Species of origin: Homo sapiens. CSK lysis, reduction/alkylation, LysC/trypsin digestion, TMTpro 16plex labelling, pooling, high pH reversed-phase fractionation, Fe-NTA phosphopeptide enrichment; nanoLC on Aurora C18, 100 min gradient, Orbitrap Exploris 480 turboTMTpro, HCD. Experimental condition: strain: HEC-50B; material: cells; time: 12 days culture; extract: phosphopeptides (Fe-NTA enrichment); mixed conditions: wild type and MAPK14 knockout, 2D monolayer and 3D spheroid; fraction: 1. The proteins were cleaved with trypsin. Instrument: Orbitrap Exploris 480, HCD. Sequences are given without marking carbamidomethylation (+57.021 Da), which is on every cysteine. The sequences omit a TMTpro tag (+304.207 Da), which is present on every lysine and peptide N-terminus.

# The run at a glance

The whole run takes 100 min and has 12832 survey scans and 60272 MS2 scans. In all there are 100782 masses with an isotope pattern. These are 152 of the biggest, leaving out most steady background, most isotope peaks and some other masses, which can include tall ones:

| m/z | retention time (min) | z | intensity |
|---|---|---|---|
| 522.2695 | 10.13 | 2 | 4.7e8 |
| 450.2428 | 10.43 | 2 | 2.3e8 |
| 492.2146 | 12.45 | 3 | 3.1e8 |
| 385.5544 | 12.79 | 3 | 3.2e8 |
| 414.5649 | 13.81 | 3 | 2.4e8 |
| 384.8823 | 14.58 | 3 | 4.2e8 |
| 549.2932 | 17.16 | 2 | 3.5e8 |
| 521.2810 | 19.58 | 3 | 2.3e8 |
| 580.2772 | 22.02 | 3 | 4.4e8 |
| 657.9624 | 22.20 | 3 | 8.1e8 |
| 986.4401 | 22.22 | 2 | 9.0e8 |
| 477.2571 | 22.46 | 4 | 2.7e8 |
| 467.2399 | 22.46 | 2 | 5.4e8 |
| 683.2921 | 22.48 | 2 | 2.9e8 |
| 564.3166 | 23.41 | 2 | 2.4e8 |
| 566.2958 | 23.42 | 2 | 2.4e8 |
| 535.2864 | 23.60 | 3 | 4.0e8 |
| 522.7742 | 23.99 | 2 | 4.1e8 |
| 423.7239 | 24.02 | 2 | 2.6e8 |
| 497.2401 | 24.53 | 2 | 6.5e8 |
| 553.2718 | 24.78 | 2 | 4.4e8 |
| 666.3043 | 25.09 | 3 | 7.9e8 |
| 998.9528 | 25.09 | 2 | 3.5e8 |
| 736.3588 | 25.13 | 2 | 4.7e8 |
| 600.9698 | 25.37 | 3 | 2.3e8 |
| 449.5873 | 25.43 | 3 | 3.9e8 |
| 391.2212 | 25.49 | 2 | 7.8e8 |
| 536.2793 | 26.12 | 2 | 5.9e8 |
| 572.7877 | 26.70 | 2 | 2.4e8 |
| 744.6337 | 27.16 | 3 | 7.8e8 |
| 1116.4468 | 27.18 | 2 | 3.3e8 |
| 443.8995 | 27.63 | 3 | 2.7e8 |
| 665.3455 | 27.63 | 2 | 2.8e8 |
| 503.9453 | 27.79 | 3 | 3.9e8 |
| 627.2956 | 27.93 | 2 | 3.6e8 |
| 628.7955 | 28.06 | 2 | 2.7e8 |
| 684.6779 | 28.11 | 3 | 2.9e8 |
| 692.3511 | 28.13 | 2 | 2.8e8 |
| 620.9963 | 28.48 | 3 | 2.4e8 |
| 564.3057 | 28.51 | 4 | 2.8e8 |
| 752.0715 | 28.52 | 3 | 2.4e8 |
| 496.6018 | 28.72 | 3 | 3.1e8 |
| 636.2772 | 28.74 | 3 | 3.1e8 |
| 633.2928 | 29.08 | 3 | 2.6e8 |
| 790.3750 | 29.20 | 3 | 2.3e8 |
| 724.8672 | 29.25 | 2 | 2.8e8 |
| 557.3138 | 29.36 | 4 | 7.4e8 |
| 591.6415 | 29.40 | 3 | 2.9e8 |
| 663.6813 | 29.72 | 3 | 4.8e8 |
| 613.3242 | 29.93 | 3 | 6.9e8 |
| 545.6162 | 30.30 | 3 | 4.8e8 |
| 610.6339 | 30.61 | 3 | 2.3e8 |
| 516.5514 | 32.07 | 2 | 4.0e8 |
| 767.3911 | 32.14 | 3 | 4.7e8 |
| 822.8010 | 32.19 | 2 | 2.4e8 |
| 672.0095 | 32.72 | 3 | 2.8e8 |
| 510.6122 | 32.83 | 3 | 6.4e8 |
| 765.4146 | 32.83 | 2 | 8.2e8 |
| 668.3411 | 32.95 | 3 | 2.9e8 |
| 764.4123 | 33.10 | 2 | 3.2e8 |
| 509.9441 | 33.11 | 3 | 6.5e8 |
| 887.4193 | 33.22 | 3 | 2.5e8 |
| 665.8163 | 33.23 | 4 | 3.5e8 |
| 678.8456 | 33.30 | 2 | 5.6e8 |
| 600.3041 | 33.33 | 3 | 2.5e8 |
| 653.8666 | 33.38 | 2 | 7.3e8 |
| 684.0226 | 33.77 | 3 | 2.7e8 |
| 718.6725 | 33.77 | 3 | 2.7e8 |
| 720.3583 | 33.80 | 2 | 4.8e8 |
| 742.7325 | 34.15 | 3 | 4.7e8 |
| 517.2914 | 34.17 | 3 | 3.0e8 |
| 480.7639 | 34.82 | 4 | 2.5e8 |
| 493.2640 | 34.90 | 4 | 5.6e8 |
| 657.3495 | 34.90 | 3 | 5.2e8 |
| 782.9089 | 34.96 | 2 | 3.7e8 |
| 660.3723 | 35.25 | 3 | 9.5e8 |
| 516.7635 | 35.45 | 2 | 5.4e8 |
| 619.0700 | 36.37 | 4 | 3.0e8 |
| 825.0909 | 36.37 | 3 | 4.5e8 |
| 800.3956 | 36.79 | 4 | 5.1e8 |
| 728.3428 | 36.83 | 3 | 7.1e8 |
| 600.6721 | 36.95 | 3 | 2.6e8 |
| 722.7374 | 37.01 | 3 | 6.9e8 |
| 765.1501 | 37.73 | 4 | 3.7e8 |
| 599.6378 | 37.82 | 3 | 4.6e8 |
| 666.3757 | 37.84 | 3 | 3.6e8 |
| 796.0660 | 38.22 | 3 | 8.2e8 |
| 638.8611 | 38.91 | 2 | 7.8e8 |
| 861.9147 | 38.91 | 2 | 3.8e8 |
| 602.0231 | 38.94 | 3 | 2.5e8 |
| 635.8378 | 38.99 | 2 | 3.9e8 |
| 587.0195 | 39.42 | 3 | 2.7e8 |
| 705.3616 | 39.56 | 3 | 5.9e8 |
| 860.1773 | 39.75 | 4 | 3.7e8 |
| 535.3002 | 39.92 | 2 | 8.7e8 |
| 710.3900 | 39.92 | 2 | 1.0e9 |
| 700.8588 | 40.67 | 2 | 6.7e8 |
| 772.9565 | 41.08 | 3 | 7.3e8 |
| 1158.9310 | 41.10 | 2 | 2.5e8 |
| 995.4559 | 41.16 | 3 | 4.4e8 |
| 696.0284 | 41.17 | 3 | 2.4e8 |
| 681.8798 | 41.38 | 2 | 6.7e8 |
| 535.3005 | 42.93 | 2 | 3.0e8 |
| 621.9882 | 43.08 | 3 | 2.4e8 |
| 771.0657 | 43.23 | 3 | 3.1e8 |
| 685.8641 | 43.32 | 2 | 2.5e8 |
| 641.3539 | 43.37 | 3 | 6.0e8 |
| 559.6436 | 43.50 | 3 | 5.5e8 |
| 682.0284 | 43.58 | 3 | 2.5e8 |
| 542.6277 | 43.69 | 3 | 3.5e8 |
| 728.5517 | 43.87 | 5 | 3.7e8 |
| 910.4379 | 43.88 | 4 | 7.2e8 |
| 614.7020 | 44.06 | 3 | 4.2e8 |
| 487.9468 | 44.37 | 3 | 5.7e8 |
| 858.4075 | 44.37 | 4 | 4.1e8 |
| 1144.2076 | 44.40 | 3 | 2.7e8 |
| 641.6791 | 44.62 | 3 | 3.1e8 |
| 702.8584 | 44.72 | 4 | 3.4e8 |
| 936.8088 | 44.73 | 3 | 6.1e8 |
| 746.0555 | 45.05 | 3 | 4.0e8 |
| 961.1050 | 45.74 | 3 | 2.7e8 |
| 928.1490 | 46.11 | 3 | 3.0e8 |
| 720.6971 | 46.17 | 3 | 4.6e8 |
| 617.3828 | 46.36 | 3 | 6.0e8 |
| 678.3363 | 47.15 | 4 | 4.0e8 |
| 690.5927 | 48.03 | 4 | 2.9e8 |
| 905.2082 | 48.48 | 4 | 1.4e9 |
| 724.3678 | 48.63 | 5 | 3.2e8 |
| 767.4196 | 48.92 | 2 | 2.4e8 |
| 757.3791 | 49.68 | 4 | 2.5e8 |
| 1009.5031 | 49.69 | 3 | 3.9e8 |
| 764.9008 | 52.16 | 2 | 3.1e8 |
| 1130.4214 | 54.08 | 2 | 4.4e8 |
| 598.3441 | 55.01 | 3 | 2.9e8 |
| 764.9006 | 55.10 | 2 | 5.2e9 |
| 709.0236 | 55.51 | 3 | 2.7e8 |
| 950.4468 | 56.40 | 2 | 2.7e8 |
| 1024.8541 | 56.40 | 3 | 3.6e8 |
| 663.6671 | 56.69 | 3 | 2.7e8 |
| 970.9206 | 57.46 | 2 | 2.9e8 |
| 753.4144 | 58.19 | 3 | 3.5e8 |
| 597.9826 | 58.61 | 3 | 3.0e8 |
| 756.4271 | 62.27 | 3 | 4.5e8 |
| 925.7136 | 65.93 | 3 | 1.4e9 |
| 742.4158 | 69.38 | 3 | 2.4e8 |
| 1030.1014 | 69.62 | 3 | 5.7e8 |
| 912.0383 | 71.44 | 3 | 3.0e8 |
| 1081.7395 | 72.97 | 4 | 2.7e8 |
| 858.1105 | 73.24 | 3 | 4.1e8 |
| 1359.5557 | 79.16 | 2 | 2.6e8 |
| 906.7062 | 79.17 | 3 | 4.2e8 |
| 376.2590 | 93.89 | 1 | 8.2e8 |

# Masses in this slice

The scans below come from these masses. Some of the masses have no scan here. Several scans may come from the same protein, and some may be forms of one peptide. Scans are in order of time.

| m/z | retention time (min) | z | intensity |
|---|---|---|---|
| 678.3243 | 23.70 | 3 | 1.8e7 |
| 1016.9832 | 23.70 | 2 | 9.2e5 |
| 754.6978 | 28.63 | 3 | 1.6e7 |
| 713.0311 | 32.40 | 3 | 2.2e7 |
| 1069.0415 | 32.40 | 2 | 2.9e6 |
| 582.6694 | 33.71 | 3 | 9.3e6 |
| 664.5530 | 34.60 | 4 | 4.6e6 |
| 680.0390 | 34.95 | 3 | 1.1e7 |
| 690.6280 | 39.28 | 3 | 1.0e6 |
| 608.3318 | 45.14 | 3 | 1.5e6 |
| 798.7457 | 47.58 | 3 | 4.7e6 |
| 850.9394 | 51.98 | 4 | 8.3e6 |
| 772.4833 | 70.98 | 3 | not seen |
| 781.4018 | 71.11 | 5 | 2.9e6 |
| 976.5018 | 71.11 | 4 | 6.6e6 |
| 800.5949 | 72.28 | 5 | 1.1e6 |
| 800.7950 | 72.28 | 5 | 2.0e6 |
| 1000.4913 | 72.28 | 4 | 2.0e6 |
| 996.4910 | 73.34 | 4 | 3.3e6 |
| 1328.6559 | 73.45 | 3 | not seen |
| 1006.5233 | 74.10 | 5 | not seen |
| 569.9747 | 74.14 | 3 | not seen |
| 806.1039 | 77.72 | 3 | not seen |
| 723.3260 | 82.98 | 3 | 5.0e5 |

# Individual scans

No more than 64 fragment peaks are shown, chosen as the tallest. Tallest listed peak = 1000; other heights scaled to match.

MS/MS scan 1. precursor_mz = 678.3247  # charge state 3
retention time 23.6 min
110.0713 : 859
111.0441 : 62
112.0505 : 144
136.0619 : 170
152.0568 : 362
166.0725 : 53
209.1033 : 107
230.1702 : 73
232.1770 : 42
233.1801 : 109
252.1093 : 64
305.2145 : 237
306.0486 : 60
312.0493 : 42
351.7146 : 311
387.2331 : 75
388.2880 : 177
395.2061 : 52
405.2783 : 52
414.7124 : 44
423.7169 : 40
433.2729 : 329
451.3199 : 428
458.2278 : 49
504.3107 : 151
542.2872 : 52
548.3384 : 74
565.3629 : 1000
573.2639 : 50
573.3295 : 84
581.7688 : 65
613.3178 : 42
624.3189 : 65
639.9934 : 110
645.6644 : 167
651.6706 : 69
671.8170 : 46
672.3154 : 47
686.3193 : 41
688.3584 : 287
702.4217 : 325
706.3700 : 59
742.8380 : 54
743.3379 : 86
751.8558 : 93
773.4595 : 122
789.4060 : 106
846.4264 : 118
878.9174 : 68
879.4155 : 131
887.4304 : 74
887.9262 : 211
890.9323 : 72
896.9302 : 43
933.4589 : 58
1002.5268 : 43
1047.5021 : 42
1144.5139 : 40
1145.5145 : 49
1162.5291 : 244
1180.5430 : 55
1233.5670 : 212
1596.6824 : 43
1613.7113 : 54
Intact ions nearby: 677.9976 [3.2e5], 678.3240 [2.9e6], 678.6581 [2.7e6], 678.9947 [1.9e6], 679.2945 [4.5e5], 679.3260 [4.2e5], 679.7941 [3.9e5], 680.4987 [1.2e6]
Labelled peaks: y1 +K = 451.32 | y2 +N = 565.36 | y3 +H = 702.42 | y3++ = 351.71 | y4 +A = 773.46 | y4++ = 387.23 | y6 +ND = 1002.53 | y9++ +TGS = 624.32 | b1 +Q = 433.27 | b2 +A = 504.31 | y2-NH3 = 548.34 | y12-H3PO4++ = 751.86 | b3-H3PO4 = 573.33 | b4-H3PO4 = 688.36 | b5-H3PO4 = 789.41 | b6-H3PO4 = 846.43 | b7-H3PO4 = 933.46 | b8-H3PO4 = 1047.50 | b9-H3PO4 = 1162.53 | b10-H3PO4 = 1233.57 | b12-H3PO4++ = 742.84 | a1 = 405.28 | p-H3PO4+++ = 645.66 | p-H2O+++ = 672.32 | int. AH = 209.10 | int. HN = 252.11 | Imm-H = 110.07 | whole tag = 305.21 | b12-H3PO4++ iso1 = 743.34
Leading candidate: QAS[+79.9663]DTGSNDAHNK (90%); alternatively QASDT[+79.9663]GSNDAHNK (10%)
The peaks do not settle the modification site.

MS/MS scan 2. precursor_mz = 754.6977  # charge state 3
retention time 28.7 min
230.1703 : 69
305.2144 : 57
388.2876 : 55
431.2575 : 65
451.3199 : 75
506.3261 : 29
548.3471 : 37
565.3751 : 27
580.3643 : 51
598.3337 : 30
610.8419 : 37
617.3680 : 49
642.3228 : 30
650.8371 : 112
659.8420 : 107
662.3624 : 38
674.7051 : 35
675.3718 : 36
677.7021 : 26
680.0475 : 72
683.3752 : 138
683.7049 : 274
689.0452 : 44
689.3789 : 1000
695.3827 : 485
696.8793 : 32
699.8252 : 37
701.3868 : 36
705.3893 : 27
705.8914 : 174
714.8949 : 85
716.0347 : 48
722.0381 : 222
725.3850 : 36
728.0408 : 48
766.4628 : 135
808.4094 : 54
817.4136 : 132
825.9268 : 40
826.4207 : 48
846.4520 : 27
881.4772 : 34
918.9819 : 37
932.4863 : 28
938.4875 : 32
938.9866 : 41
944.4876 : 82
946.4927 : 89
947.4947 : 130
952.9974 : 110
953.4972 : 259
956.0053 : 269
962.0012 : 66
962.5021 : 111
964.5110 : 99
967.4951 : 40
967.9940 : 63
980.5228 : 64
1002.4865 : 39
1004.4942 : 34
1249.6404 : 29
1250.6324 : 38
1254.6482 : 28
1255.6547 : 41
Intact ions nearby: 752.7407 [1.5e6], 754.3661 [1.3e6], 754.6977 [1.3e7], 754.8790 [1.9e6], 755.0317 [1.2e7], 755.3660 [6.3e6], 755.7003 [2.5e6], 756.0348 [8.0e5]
Labelled peaks: y1 +K = 451.32 | y2 +E = 580.36 | y4 +SV = 766.46 | y8++ = 598.33 | y9++ +Q = 662.36 | b2 +SR = 548.35 | y10-H3PO4++ = 696.88 | y11-H3PO4++ = 725.39 | b3-H3PO4 = 617.37 | b10-H3PO4++ = 699.83 | p-H3PO4+++ = 722.04 | whole tag = 305.21
Leading candidate: SRS[+79.9663]GS[+79.9663]QGRTDSVEK (85%); alternatively S[+79.9663]RSGS[+79.9663]QGRTDSVEK (5%); alternatively SRS[+79.9663]GSQGRT[+79.9663]DSVEK (5%)
The peaks do not settle the modification site.

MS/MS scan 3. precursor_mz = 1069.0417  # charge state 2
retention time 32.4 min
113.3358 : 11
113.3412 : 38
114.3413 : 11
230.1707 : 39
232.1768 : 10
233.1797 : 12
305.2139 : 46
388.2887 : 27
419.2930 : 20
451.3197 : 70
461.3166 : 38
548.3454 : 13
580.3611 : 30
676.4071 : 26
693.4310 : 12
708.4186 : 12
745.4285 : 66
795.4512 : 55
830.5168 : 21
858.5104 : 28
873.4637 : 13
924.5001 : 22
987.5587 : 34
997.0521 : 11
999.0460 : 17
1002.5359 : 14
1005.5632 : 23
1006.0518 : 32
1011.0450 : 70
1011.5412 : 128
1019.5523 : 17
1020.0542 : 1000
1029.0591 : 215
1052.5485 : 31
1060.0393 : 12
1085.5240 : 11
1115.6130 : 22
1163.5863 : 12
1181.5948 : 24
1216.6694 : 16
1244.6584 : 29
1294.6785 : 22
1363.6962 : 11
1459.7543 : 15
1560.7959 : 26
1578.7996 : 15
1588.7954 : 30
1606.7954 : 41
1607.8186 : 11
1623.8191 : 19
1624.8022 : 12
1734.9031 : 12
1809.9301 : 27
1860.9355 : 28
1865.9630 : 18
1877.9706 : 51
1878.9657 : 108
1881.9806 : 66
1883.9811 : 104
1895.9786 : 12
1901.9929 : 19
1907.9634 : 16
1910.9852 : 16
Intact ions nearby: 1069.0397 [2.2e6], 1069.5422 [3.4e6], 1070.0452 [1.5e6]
Labelled peaks: y1 +K = 451.32 | y2 +E = 580.36 | y3 +Q = 708.42 | y4 +S = 795.45 | y5 +E = 924.50 | y6 +Q = 1052.55 | y7 +E = 1181.59 | y8 +I = 1294.68 | b1 +R = 461.32 | b2 +S = 548.35 | b3 +Q = 676.41 | b6 +S[+79.9663]IE = 1085.52 | y7-H2O = 1163.59 | y9-H3PO4 = 1363.70 | y11-H3PO4 = 1578.80 | b4-H3PO4 = 745.43 | b5-H3PO4 = 858.51 | b6-H3PO4 = 987.56 | b7-H3PO4 = 1115.61 | b8-H3PO4 = 1244.66 | b10-H3PO4 = 1459.75 | b11-H3PO4 = 1588.80 | p-H3PO4++ = 1020.05 | p-H2O++ = 1060.04 | whole tag = 305.21
Leading candidate: RSQS[+79.9663]IEQESQEK (99%)

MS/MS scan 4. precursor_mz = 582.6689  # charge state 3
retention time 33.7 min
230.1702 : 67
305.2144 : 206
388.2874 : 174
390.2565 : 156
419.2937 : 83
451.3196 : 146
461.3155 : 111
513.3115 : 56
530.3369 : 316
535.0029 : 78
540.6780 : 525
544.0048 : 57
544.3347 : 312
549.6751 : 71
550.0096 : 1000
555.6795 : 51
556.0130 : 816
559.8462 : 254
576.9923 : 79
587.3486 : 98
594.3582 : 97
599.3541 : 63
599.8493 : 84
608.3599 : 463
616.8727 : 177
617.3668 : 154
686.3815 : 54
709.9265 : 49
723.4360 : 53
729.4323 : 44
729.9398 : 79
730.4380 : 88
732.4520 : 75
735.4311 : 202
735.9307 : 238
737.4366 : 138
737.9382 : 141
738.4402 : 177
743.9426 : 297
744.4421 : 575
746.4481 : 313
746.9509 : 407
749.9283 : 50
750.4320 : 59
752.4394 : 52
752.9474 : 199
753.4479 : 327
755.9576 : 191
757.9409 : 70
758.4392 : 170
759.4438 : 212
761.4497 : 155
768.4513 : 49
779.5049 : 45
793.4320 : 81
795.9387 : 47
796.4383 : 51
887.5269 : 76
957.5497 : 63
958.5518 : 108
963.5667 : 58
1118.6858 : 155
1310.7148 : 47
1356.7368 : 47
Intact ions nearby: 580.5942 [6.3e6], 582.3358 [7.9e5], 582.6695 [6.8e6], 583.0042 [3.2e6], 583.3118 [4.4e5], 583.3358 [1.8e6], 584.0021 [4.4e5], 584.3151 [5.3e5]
Labelled peaks: y1 +K = 451.32 | y4 +ATR = 779.50 | y4++ = 390.26 | b8-H3PO4++ = 599.35 | p-H3PO4+++ = 550.01 | p-NH3+++ = 576.99 | whole tag = 305.21
Leading candidate: ERPLS[+79.9663]ATRK (80%)

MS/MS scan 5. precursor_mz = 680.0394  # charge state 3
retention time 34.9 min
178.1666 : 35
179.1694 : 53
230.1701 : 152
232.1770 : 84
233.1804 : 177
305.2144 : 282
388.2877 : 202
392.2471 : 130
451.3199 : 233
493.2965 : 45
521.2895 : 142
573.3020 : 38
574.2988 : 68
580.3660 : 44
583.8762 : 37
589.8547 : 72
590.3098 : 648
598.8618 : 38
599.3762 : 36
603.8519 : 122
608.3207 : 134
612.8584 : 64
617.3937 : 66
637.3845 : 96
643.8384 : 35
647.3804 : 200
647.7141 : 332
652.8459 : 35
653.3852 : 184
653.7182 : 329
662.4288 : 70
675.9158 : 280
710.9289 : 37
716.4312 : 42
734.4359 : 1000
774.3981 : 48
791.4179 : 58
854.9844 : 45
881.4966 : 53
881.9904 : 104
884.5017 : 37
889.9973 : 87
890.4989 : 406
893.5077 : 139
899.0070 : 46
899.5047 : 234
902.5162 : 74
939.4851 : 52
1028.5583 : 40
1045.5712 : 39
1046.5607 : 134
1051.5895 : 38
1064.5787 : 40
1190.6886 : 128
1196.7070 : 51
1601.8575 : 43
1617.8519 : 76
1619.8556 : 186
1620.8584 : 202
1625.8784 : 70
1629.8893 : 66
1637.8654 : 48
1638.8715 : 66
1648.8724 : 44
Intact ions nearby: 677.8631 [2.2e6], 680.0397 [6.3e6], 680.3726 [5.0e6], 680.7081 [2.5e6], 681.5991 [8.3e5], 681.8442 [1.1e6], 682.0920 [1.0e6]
Labelled peaks: y1 +K = 451.32 | y2 +E = 580.37 | y3 +G = 637.38 | y4 +P = 734.44 | y5++ +K = 583.88 | y7++ +PS = 675.92 | b1 +S = 392.25 | b2 +E = 521.29 | b6++ = 652.85 | y4-H2O = 716.43 | b3-H3PO4 = 590.31 | b5-H3PO4 = 774.40 | b6-H3PO4++ = 603.85 | b6-H2O++ = 643.84 | a2 = 493.30 | p-H3PO4+++ = 647.38 | int. PSK = 617.39 | whole tag = 305.21 | p-H3PO4+++ iso1 = 647.71
Leading candidate: SES[+79.9663]PSKPGEK (75%); alternatively SESPS[+79.9663]KPGEK (20%)
The peaks do not settle the modification site.

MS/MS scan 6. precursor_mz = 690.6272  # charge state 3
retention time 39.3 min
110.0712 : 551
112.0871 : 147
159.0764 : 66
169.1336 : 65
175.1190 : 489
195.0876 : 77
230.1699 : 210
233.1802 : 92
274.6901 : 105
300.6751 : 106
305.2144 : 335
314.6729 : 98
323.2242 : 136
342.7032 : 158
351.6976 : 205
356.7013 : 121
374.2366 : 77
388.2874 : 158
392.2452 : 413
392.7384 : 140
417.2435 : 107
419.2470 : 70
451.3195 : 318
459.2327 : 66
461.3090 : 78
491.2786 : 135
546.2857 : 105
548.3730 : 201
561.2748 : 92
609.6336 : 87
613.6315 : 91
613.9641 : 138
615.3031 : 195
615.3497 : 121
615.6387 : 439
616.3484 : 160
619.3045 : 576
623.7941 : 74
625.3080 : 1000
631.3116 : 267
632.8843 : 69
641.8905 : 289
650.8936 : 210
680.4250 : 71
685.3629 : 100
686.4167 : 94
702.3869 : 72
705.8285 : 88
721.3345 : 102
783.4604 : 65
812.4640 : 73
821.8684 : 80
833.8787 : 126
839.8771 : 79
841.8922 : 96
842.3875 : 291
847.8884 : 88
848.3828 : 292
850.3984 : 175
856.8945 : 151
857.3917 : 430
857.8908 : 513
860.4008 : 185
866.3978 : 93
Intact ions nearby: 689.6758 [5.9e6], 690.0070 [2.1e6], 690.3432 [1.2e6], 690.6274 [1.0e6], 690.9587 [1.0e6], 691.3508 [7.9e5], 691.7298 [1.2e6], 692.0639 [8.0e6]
Labelled peaks: y1 +R = 175.12 | y3 +LE = 417.24 | y4 +E = 546.29 | y5 +R = 702.39 | y5++ = 351.70 | b2 +EG = 491.28 | b3++ +H = 314.67 | b4 +G = 685.36 | Imm-H = 110.07 | Imm-R-NH3 = 112.09 | whole tag = 305.21
Leading candidate: EGHGS[+79.9663]S[+79.9663]SFDRELER (40%); alternatively EGHGS[+79.9663]SS[+79.9663]FDRELER (30%); alternatively EGHGSS[+79.9663]S[+79.9663]FDRELER (25%)
The peaks do not settle the modification site.

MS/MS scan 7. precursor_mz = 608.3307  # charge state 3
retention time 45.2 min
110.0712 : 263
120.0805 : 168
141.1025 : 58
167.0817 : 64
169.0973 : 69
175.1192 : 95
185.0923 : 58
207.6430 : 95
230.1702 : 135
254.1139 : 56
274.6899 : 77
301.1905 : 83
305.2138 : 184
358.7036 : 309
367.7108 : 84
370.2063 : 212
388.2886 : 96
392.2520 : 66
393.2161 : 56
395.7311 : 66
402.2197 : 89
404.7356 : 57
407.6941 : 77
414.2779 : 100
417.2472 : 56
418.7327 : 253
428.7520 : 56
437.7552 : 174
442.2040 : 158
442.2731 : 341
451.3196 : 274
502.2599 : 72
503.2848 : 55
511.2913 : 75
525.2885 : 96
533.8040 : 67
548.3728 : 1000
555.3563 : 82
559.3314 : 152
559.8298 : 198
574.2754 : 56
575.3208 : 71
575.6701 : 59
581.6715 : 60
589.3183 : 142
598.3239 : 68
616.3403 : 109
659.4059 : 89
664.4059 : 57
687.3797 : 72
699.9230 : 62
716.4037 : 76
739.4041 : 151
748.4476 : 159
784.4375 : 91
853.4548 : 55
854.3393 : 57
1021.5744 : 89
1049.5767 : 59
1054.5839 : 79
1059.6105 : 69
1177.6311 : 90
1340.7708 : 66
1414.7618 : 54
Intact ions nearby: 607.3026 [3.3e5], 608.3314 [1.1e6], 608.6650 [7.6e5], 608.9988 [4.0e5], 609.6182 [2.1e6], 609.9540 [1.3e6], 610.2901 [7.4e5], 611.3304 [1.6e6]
Labelled peaks: y1 +K = 451.32 | y2 +P = 548.37 | y2++ = 274.69 | b4++ = 407.69 | b7++ +SVF = 574.28 | y3-NH3 = 659.41 | b3-H3PO4++ = 301.19 | b4-H3PO4 = 716.40 | b4-H3PO4++ = 358.70 | b5-H3PO4++ = 402.22 | b5-H2O++ = 442.20 | b7-H3PO4 = 1049.58 | b7-H3PO4++ = 525.29 | b8-H3PO4 = 1177.63 | b8-H3PO4++ = 589.32 | p-H3PO4+++ = 575.67 | Imm-F = 120.08 | whole tag = 305.21
Leading candidate: RAS[+79.9663]DSVFQPK (75%)

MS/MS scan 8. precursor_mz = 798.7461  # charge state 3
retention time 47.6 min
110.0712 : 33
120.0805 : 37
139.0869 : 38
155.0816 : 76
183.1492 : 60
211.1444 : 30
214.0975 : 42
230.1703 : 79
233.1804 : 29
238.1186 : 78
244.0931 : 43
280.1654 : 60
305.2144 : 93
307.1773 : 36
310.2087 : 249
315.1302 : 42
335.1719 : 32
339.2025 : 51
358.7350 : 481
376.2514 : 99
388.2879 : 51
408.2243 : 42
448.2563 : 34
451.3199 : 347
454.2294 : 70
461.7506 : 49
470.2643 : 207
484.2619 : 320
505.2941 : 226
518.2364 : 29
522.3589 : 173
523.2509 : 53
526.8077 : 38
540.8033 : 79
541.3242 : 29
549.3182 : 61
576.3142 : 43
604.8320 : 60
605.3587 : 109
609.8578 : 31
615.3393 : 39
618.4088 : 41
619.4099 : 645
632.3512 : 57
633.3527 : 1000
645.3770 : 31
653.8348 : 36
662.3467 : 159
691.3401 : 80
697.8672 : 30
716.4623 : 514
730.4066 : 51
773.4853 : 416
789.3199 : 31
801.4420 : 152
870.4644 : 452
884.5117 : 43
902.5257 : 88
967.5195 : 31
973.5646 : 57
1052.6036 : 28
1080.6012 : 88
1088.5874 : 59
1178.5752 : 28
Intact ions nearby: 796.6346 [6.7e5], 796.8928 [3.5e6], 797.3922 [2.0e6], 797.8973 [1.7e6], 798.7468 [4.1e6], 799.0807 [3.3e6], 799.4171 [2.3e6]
Labelled peaks: y1 +K = 451.32 | y2 +A = 522.36 | y3 +P = 619.41 | y3++ = 310.21 | y4 +P = 716.46 | y4++ = 358.74 | y5 +G = 773.49 | y6 +E = 902.53 | y7 +A = 973.56 | y8 +D = 1088.59 | b1 +A = 376.25 | b2 +E = 505.29 | b3 +Q = 633.35 | b4 +P = 730.41 | b5 +A = 801.44 | b8 +S[+79.9663]PL = 1178.58 | y6-H2O = 884.51 | b3-H2O = 615.34 | b6-H3PO4 = 870.46 | b7-H3PO4 = 967.52 | b8-H3PO4 = 1080.60 | a3 = 605.36 | int. GP = 155.08 | int. PL-CO = 183.15 | int. PL = 211.14 | int. QD = 244.09 | int. QDA = 315.13 | int. PLQ = 339.20 | int. PLQD = 454.23 | whole tag = 305.21
Leading candidate: AEQPAS[+79.9663]PLQDAEGPPAK (99%)

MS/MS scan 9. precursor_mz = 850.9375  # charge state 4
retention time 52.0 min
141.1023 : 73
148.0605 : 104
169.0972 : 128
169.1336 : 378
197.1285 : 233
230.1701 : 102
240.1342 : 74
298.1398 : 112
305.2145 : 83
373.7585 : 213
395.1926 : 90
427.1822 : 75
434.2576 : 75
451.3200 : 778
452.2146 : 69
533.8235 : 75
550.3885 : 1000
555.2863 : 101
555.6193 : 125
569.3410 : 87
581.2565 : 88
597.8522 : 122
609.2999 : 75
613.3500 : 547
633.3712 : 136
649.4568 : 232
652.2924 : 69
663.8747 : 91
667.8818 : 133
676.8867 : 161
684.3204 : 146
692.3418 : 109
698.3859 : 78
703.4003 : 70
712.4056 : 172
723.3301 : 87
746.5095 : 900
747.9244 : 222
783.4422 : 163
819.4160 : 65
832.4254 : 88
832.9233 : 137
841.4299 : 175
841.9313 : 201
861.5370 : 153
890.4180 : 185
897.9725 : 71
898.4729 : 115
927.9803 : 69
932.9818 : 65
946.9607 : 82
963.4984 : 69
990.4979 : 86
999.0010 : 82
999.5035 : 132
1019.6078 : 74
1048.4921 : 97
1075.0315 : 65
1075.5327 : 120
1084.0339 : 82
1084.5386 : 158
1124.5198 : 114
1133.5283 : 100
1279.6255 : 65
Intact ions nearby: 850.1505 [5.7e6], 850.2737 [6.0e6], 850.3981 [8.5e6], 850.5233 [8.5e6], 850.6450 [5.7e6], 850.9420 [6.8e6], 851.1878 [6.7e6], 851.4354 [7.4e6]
Labelled peaks: y1 +K = 451.32 | y2 +V = 550.39 | y3 +V = 649.46 | y4 +P = 746.51 | y4++ = 373.76 | y5 +D = 861.54 | y7 +SA = 1019.61 | b1 +E = 434.26 | b3 +EE = 692.34 | b5++ +TK = 613.35 | b6++ +T = 663.87 | b10++ = 890.42 | b11++ +L = 946.96 | b7-H3PO4++ = 698.39 | b10-H3PO4++ = 841.43 | b11-H3PO4++ = 897.97 | b13-H3PO4++ = 999.00 | int. PV-CO = 169.13 | int. PV = 197.13 | whole tag = 305.21 | b10-H3PO4++ iso1 = 841.93 | b11-H3PO4++ iso1 = 898.47 | b13-H3PO4++ iso1 = 999.50
Leading candidate: EEETKTS[+79.9663]NGDLSDSTVSADPVVK (90%)

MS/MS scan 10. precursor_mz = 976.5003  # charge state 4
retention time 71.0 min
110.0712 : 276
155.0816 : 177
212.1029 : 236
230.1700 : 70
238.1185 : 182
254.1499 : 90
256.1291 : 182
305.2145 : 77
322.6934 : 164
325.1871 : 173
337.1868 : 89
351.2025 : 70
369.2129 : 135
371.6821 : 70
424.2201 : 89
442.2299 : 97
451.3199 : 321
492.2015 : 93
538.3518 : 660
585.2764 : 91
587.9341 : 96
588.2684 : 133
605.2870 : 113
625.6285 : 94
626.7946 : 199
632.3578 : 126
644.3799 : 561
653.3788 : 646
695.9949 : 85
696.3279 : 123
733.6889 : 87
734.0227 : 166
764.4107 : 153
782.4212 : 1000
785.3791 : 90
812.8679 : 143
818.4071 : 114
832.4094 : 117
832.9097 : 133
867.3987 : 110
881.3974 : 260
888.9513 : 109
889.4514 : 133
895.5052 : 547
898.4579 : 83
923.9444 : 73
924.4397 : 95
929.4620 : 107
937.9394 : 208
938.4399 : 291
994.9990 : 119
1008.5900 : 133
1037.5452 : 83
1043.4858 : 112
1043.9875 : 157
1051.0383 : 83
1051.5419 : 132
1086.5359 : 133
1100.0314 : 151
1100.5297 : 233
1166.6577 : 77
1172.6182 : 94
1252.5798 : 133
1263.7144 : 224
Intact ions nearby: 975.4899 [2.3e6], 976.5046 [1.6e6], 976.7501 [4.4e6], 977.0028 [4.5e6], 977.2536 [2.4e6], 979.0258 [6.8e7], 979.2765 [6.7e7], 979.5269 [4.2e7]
Labelled peaks: y1 +K = 451.32 | y2 +S = 538.35 | y3 +D = 653.38 | y4 +E = 782.42 | y5 +I = 895.51 | y6 +L = 1008.59 | y8 +GT = 1166.66 | y9 +P = 1263.71 | y9++ = 632.36 | y28++++ = 832.91 | b3++ +RNS[+79.9663] = 371.68 | b7++ = 585.28 | b11++ = 812.87 | b12++ +H = 881.40 | b12+++ = 587.93 | b13++ +L = 937.94 | b13+++ = 625.63 | b15++ +PN = 1043.49 | b15+++ = 695.99 | b16++ +I = 1100.03 | b16+++ = 733.69 | y4-H2O = 764.41 | b3-H3PO4 = 644.38 | b3-H3PO4++ = 322.69 | b8-H3PO4 = 1172.62 | b8-H2O = 1252.58 | b8-H2O++ = 626.79 | b12-H3PO4++ = 832.41 | b13-H3PO4++ = 888.95 | b16-H3PO4++ = 1051.04 | int. PG = 155.08 | int. PN = 212.10 | int. PGT-H2O = 238.12 | int. PGV = 254.15 | int. PGT = 256.13 | int. LPN = 325.19 | int. PGTL = 369.21 | int. QTPP = 424.22 | int. PGVTS = 442.23 | int. PPCH = 492.20 | int. PPCHL = 605.29 | Imm-H = 110.07 | whole tag = 305.21 | b12+++ iso1 = 588.27 | b15+++ iso1 = 696.33 | b16+++ iso1 = 734.02 | b13-H3PO4++ iso1 = 889.45 | b13++ iso1 = 938.44 | b15++ iso1 = 1043.99 | b16-H3PO4++ iso1 = 1051.54 | b16++ iso1 = 1100.53
Leading candidate: RNS[+79.9663]PMAQTPPCHLPNIPGVTSPGTLIEDSK (99%)

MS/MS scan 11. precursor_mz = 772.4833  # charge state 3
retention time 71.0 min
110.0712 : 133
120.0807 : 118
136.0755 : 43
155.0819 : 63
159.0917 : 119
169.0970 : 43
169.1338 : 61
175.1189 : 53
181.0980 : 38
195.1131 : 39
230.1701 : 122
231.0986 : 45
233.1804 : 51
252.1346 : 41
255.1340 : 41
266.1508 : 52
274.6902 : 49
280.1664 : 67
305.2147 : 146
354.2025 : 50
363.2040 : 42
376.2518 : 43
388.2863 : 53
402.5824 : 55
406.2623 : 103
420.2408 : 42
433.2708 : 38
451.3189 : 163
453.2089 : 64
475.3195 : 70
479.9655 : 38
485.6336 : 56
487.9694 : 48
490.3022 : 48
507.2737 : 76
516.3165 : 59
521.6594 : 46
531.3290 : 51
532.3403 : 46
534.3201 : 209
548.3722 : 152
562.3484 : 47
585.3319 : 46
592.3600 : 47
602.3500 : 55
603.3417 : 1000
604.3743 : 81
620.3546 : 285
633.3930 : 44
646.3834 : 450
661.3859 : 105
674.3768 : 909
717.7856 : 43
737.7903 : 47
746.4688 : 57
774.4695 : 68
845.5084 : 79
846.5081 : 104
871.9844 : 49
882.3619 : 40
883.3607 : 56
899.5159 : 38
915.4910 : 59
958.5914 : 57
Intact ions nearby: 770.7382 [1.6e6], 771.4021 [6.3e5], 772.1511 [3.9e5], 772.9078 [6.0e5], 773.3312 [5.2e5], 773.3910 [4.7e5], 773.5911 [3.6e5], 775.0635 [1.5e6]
Labelled peaks: nothing assigned
Leading candidate: none found

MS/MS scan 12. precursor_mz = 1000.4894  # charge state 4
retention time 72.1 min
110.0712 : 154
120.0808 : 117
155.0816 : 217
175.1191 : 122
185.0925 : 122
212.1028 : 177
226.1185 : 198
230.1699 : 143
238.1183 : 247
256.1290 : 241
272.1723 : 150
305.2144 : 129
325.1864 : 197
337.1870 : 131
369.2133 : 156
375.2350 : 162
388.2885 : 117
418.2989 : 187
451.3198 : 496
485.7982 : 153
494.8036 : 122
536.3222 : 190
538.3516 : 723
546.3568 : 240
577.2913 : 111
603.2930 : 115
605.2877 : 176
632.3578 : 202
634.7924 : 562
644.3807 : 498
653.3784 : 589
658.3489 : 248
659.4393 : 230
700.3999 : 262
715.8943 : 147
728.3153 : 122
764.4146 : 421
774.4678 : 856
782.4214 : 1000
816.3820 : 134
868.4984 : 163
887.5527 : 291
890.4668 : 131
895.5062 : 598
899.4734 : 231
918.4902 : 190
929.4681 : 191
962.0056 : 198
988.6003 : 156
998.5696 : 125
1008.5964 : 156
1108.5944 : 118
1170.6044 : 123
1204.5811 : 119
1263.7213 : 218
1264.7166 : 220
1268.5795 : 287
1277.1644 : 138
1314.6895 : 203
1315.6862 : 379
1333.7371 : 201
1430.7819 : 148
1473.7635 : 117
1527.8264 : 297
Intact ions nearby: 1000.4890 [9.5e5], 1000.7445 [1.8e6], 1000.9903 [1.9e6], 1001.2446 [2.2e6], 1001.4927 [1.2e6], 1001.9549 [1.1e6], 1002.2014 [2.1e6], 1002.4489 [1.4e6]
Against scan 10, the neutral mass is about 95.96 Da heavier. The peaks in common include scan 10's y1, y2, y3, y4, y5, y6, y9 and y9++.
Labelled peaks: y1 +K = 451.32 | y2 +S = 538.35 | y3 +D = 653.38 | y4 +E = 782.42 | y5 +I = 895.51 | y6 +L = 1008.60 | y9 +PGT = 1263.72 | y9++ = 632.36 | y4-H2O = 764.41 | b3-H3PO4 = 644.38 | b8-H3PO4 = 1268.58 | b8-H3PO4++ = 634.79 | int. PGT-H2O = 238.12 | int. PGT = 256.13 | int. LPN = 325.19 | int. PGTL = 369.21 | int. PPCHL = 605.29 | Imm-H = 110.07 | whole tag = 305.21 | y9 iso1 = 1264.72
Leading candidate: RNS[+79.9663]PM[+15.9949]AQT[+79.9663]PPCHLPNIPGVTSPGTLIEDSK (90%)

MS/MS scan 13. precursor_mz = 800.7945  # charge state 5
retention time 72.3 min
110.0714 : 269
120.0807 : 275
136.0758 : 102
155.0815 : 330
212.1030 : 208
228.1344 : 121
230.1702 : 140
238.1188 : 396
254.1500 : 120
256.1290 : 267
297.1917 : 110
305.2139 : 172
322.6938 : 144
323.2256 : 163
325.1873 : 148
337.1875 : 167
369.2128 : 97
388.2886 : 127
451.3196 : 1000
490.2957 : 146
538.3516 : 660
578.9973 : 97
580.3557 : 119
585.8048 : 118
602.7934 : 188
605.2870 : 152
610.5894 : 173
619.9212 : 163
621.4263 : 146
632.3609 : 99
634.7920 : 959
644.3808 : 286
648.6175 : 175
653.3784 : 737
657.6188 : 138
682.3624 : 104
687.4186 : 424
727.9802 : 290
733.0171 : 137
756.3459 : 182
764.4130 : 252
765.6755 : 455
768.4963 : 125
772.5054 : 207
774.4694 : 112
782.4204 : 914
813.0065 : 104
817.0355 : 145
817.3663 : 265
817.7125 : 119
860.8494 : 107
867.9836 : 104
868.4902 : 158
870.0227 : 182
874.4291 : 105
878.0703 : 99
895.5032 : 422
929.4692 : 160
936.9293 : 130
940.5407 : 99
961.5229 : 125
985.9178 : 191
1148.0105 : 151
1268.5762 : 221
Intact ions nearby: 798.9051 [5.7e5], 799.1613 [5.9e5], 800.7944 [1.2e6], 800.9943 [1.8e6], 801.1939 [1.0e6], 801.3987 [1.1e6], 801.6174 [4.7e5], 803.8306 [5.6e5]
Labelled peaks: y1 +K = 451.32 | y2 +S = 538.35 | y3 +D = 653.38 | y4 +E = 782.42 | y5 +I = 895.50 | y9++ = 632.36 | b11++ = 860.85 | b12+++ +H = 619.92 | b13++ +L = 985.92 | b13+++ = 657.62 | b15+++ +PN = 727.98 | b16++ +I = 1148.01 | b16+++ = 765.68 | b18+++ +PG = 817.04 | y4-H2O = 764.41 | b3-H3PO4 = 644.38 | b3-H3PO4++ = 322.69 | b8-H3PO4 = 1268.58 | b8-H3PO4++ = 634.79 | b13-H3PO4++ = 936.93 | int. PG = 155.08 | int. PN = 212.10 | int. NI = 228.13 | int. PGT-H2O = 238.12 | int. PGV = 254.15 | int. PGT = 256.13 | int. LPN = 325.19 | int. PGTL = 369.21 | int. PPCHL = 605.29 | Imm-H = 110.07 | whole tag = 305.21 | b18+++ iso1 = 817.37
Leading candidate: RNS[+79.9663]PM[+15.9949]AQT[+79.9663]PPCHLPNIPGVTSPGTLIEDSK at M+1 (90%)

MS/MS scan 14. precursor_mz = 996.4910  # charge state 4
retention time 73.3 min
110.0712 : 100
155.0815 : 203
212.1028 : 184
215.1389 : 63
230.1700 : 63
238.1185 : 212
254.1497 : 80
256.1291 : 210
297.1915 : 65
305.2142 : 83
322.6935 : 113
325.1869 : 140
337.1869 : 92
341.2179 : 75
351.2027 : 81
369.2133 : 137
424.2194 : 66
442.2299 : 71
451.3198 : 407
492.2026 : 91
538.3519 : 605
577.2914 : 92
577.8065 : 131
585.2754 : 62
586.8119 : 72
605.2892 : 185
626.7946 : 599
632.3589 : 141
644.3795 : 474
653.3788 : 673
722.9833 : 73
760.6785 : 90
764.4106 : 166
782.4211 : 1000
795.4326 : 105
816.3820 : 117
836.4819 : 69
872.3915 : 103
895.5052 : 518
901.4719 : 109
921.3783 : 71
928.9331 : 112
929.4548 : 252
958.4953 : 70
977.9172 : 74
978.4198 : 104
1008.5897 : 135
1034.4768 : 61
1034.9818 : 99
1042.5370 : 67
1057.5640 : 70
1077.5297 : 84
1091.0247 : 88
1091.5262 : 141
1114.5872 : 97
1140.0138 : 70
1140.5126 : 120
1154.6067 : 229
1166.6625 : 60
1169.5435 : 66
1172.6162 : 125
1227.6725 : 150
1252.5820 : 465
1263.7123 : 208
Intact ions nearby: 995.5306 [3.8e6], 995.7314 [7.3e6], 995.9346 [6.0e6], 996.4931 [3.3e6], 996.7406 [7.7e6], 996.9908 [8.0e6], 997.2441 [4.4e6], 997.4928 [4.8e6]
Relative to scan 10, the neutral mass is about 79.96 Da heavier. Shared peaks include scan 10's y2, y3, y4, y5, y6, y8, y9 and y9++. Moved by the same mass, divided by the ion's charge: scan 10's b12++ to 921.38, b13++ to 977.92, b16++ to 1140.01.
Labelled peaks: y1 +K = 451.32 | y2 +S = 538.35 | y3 +D = 653.38 | y4 +E = 782.42 | y5 +I = 895.51 | y6 +L = 1008.59 | y8 +GT = 1166.66 | y9 +P = 1263.71 | y9++ = 632.36 | b7 = 1169.54 | b7++ = 585.28 | b12++ = 921.38 | b13++ +L = 977.92 | b16++ +PNI = 1140.01 | y4-H2O = 764.41 | y13-H2O++ = 795.43 | b3-H3PO4 = 644.38 | b3-H3PO4++ = 322.69 | b8-H3PO4 = 1252.58 | b8-H3PO4++ = 626.79 | b12-H3PO4++ = 872.39 | b13-H3PO4++ = 928.93 | b15-H3PO4++ = 1034.48 | b16-H3PO4++ = 1091.02 | int. PG = 155.08 | int. PN = 212.10 | int. TL = 215.14 | int. PGT-H2O = 238.12 | int. PGV = 254.15 | int. PGT = 256.13 | int. LPN = 325.19 | int. PGTL = 369.21 | int. PGVTS = 442.23 | int. PPCH = 492.20 | int. PPCHL = 605.29 | Imm-H = 110.07 | whole tag = 305.21 | b13++ iso1 = 978.42 | b15-H3PO4++ iso1 = 1034.98 | b16-H3PO4++ iso1 = 1091.53 | b16++ iso1 = 1140.51
Leading candidate: RNS[+79.9663]PMAQT[+79.9663]PPCHLPNIPGVTSPGTLIEDSK (99%)

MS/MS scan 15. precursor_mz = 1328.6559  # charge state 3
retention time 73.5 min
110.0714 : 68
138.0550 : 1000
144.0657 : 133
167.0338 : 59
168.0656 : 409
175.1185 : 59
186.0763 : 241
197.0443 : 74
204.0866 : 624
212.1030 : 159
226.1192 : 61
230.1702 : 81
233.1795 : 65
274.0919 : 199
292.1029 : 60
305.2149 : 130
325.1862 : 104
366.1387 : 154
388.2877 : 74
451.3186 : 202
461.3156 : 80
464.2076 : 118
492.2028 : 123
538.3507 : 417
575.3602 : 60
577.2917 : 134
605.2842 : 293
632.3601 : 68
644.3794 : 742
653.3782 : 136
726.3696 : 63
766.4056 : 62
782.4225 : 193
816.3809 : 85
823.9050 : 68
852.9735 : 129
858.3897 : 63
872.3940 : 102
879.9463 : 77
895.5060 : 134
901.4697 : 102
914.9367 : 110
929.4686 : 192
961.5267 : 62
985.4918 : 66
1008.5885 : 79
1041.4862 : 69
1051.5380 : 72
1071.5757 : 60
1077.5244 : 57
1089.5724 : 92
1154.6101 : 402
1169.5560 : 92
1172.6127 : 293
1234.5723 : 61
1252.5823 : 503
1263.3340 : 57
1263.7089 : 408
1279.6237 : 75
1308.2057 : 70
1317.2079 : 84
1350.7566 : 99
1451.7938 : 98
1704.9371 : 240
Labelled peaks: y1 +K = 451.32 | y2 +S = 538.35 | y3 +D = 653.38 | y4 +E = 782.42 | y5 +I = 895.51 | y6 +L = 1008.59 | y9 +PGT = 1263.71 | y9++ = 632.36 | y10 +S = 1350.76 | y11 +T = 1451.79 | y14 +PGV = 1704.94 | y14++ = 852.97 | y22++ = 1317.21 | b1 +R = 461.32 | b2 +N = 575.36 | b6 = 1041.49 | b7 +Q = 1169.56 | y22-H2O++ = 1308.21 | b3-H3PO4 = 644.38 | b7-H3PO4 = 1071.58 | b8-H3PO4 = 1252.58 | b12-H3PO4++ = 872.39 | int. LPN = 325.19 | int. PPCH = 492.20 | int. PPCHL = 605.28 | Imm-H = 110.07 | whole tag = 305.21
Leading candidate: RNS[+79.9663]PMAQT[+79.9663]PPCHLPNIPGVTSPGTLIEDSK at M+1 (98%)

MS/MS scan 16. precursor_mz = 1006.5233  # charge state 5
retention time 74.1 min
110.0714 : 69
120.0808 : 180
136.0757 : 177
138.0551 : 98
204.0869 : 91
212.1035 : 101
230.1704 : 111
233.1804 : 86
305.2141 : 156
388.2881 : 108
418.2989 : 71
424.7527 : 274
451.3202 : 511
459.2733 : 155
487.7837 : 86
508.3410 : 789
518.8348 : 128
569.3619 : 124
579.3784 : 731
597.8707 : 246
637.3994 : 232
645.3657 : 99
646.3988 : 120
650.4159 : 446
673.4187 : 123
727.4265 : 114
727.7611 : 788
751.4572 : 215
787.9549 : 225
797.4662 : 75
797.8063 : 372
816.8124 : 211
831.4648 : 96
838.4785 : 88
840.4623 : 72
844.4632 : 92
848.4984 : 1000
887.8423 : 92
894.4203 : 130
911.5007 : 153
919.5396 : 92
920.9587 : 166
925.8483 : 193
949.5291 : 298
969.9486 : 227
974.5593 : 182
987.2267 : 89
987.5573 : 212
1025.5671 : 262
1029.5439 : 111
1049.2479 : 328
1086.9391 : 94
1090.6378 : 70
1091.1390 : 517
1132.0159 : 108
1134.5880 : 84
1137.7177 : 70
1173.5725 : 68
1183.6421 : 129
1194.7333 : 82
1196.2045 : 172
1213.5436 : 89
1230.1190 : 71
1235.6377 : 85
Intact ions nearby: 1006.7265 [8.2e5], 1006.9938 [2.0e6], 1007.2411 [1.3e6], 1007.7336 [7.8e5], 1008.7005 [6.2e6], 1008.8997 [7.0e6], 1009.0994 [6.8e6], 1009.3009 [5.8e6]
Labelled peaks: y1 +K = 451.32 | y2 +G = 508.34 | y3 +A = 579.38 | y4 +A = 650.42 | y5 +T = 751.46 | b4++ = 518.83 | b5 +T = 1137.72 | b5++ = 569.36 | b6 +G = 1194.73 | b6++ = 597.87 | b7++ +P = 646.40 | b10++ +PAD = 787.95 | b11++ +S = 831.46 | b13++ +SK = 1091.14 | b13+++ = 727.76 | b15++ +PI = 1196.20 | b15+++ = 797.81 | b16+++ +G = 816.81 | b19+++ +PDD = 925.85 | b20+++ +A = 949.53 | b21+++ +I = 987.23 | b22+++ +D = 1025.57 | b23+++ +A = 1049.25 | b24+++ +L = 1086.94 | y7-H3PO4++ = 459.27 | y8-H3PO4 = 974.56 | y8-H3PO4++ = 487.78 | y9-H3PO4 = 1134.59 | y10-H3PO4 = 1235.64 | Imm-F = 120.08 | whole tag = 305.21 | b21+++ iso1 = 987.56
Leading candidate: KEGITGPPADSSKPIGPDDAIDALSSDFTCGS[+79.9663]PTAAGK at M+1 (98%)

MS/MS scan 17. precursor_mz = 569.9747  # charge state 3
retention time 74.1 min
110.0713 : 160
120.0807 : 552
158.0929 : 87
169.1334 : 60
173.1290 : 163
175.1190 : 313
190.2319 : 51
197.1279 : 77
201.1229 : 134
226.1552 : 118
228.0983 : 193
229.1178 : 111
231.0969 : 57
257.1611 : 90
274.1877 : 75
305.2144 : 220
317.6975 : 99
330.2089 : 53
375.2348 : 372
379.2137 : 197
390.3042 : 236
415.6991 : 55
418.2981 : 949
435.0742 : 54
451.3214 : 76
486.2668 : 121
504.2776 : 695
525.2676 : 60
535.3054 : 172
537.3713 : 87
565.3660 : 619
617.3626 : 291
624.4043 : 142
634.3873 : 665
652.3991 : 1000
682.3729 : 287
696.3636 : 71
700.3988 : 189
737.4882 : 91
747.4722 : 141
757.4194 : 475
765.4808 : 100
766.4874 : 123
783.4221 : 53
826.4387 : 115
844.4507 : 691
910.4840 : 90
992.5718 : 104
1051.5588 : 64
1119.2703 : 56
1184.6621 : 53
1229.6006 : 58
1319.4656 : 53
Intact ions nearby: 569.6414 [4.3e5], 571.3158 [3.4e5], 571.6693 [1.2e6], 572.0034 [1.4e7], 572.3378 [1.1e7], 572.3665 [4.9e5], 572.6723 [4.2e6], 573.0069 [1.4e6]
Labelled peaks: y1 +R = 175.12 | y2 +V = 274.19 | y3 +T = 375.23 | y4 +E = 504.28 | y5 +L = 617.36 | b1 +I = 418.30 | b2 +F = 565.37 | b3 +S = 652.40 | b4 +L = 765.48 | y1-NH3 = 158.09 | y2-NH3 = 257.16 | y4-H2O = 486.27 | y6-H3PO4 = 700.40 | y7-H3PO4 = 757.42 | y7-H3PO4++ = 379.21 | y8-H3PO4 = 844.45 | b3-H2O = 634.39 | b4-H2O = 747.47 | b7-H3PO4 = 992.57 | a1 = 390.30 | a2 = 537.37 | a3 = 624.40 | a4 = 737.49 | int. SL-CO = 173.13 | int. SL = 201.12 | int. ET = 231.10 | Imm-F = 120.08 | whole tag = 305.21 | b4 iso1 = 766.49
Leading candidate: IFSLSGT[+79.9663]LETVR at M+1 (99%)

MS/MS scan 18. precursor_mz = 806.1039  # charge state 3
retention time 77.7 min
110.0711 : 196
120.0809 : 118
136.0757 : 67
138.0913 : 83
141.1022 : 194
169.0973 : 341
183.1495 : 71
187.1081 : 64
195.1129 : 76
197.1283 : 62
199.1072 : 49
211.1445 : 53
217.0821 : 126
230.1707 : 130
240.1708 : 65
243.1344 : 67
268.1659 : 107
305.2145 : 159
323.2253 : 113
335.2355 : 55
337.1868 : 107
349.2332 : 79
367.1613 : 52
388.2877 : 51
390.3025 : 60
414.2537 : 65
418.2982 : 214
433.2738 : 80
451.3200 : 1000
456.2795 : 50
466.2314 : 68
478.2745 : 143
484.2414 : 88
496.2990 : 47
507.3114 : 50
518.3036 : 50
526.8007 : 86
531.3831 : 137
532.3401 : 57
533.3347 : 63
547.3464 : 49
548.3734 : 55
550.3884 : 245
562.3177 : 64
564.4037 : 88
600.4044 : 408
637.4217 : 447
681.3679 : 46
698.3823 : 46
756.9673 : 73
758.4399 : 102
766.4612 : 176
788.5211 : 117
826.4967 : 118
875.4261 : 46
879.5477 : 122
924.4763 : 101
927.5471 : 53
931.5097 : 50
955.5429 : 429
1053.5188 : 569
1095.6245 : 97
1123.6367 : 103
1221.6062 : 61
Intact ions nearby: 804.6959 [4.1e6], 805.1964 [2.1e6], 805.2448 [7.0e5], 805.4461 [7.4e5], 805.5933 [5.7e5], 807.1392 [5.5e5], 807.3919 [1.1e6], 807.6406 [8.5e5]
Labelled peaks: y1 +K = 451.32 | y2 +V = 550.39 | y3 +S = 637.42 | y4 +E = 766.46 | y5 +L = 879.55 | y7 +SE = 1095.62 | b1 +L = 418.30 | b2 +L = 531.38 | b3 +S[+79.9663] = 698.38 | b5 +PE = 924.48 | b6 +E = 1053.52 | b8 +PA = 1221.61 | b3-H3PO4 = 600.40 | b5-H3PO4 = 826.50 | b6-H3PO4 = 955.54 | b8-H3PO4 = 1123.64 | a1 = 390.30 | int. PA-CO = 141.10 | int. PA = 169.10 | int. VS = 187.11 | int. SE = 217.08 | int. EL = 243.13 | int. PAV = 268.17 | int. PAVSE = 484.24 | whole tag = 305.21
Leading candidate: LLS[+79.9663]PEEPAVSELESVK at M+1 (99%)

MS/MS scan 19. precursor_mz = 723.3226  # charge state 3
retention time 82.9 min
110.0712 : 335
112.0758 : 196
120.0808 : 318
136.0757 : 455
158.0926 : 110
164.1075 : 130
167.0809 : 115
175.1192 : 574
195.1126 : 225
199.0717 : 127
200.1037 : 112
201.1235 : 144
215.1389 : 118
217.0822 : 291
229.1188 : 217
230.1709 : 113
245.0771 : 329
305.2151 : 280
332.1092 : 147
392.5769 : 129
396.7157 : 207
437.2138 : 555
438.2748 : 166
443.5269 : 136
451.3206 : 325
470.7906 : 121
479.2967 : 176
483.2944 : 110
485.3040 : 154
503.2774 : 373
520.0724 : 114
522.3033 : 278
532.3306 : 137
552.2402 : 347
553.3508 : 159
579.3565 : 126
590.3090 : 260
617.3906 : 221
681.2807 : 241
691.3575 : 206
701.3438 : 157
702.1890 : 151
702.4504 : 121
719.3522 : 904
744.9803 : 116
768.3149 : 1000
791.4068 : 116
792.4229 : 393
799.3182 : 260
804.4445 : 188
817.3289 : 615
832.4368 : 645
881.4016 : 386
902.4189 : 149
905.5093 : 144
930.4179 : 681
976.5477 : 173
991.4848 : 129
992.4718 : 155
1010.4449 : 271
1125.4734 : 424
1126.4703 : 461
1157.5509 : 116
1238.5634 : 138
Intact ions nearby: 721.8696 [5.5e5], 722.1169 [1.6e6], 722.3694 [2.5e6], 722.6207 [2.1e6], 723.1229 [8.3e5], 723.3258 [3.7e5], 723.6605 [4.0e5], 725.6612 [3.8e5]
Labelled peaks: y1 +R = 175.12 | y3 +FD = 437.21 | y4 +D = 552.24 | y5 +E = 681.28 | y6 +S = 768.31 | y7 +L = 881.40 | y8 +E = 1010.44 | y9 +D = 1125.47 | y10 +I = 1238.56 | b4 = 817.33 | b5 +L = 930.42 | y1-NH3 = 158.09 | b2-H3PO4 = 503.28 | b3-H3PO4 = 590.31 | b4-H3PO4 = 719.35 | b4-H2O = 799.32 | b5-H3PO4 = 832.44 | a5 = 902.42 | int. ES-H2O = 199.07 | int. LS = 201.12 | int. ES = 217.08 | int. ID = 229.12 | int. DE = 245.08 | int. SED = 332.11 | Imm-F = 120.08 | whole tag = 305.22 | y9 iso1 = 1126.47
Leading candidate: S[+79.9663]ESELIDELSEDFDR (85%); alternatively SES[+79.9663]ELIDELSEDFDR (15%)
The peaks do not settle the modification site.

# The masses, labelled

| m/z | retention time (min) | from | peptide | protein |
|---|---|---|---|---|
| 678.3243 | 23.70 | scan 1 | QAS[+79.9663]DTGSNDAHNK (site uncertain) | CAST |
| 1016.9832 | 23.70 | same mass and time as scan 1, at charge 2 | QAS[+79.9663]DTGSNDAHNK (site uncertain) | CAST |
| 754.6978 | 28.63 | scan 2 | SRS[+79.9663]GS[+79.9663]QGRTDSVEK (site uncertain) | PRPF38B |
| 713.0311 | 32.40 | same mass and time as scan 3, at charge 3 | RSQS[+79.9663]IEQESQEK | PRPF38B |
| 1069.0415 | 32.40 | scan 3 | RSQS[+79.9663]IEQESQEK | PRPF38B |
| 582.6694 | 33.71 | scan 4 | ERPLS[+79.9663]ATRK (uncertain) | KATNIP, if the peptide is right |
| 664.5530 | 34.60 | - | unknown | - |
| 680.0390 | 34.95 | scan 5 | SES[+79.9663]PSKPGEK (site uncertain) | a variant or close relative of CAST |
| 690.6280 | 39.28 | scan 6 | EGHGS[+79.9663]S[+79.9663]SFDRELER (site uncertain) | PRPF38B |
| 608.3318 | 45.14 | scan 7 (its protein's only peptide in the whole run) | RAS[+79.9663]DSVFQPK (uncertain) | PRUNE2, if the peptide is right (rests on one peptide) |
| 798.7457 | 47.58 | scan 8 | AEQPAS[+79.9663]PLQDAEGPPAK | KATNIP |
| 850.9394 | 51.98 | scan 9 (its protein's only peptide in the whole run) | EEETKTS[+79.9663]NGDLSDSTVSADPVVK | WASHC4 (rests on one peptide) |
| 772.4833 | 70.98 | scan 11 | unknown | - |
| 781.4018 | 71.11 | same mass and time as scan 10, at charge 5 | RNS[+79.9663]PMAQTPPCHLPNIPGVTSPGTLIEDSK | EIF4EBP2 |
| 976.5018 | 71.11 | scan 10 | RNS[+79.9663]PMAQTPPCHLPNIPGVTSPGTLIEDSK | EIF4EBP2 |
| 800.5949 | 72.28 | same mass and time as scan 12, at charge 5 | RNS[+79.9663]PM[+15.9949]AQT[+79.9663]PPCHLPNIPGVTSPGTLIEDSK | EIF4EBP2 |
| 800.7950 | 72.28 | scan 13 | RNS[+79.9663]PM[+15.9949]AQT[+79.9663]PPCHLPNIPGVTSPGTLIEDSK at M+1 | EIF4EBP2 |
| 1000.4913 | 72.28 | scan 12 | RNS[+79.9663]PM[+15.9949]AQT[+79.9663]PPCHLPNIPGVTSPGTLIEDSK | EIF4EBP2 |
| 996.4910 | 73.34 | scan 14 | RNS[+79.9663]PMAQT[+79.9663]PPCHLPNIPGVTSPGTLIEDSK | EIF4EBP2 |
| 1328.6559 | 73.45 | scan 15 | RNS[+79.9663]PMAQT[+79.9663]PPCHLPNIPGVTSPGTLIEDSK at M+1 | EIF4EBP2 |
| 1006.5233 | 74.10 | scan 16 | KEGITGPPADSSKPIGPDDAIDALSSDFTCGS[+79.9663]PTAAGK at M+1 | CAST |
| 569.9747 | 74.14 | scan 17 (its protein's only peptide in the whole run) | IFSLSGT[+79.9663]LETVR at M+1 | POLDIP2 (rests on one peptide) |
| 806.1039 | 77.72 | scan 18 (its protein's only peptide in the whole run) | LLS[+79.9663]PEEPAVSELESVK at M+1 | SOBP (rests on one peptide) |
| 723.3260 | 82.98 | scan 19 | S[+79.9663]ESELIDELSEDFDR (site uncertain) | CAST |

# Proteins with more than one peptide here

- Scans 1, 5, 16 and 19: 4 peptides of Calpastatin (CAST, P20810) or of its close relatives.
- Scans 2, 3 and 6: 3 peptides of Pre-mRNA-splicing factor 38B (PRPF38B, Q5VTL8). These scans cover residues 284-297, 471-484 and 526-537 of its 546 residues.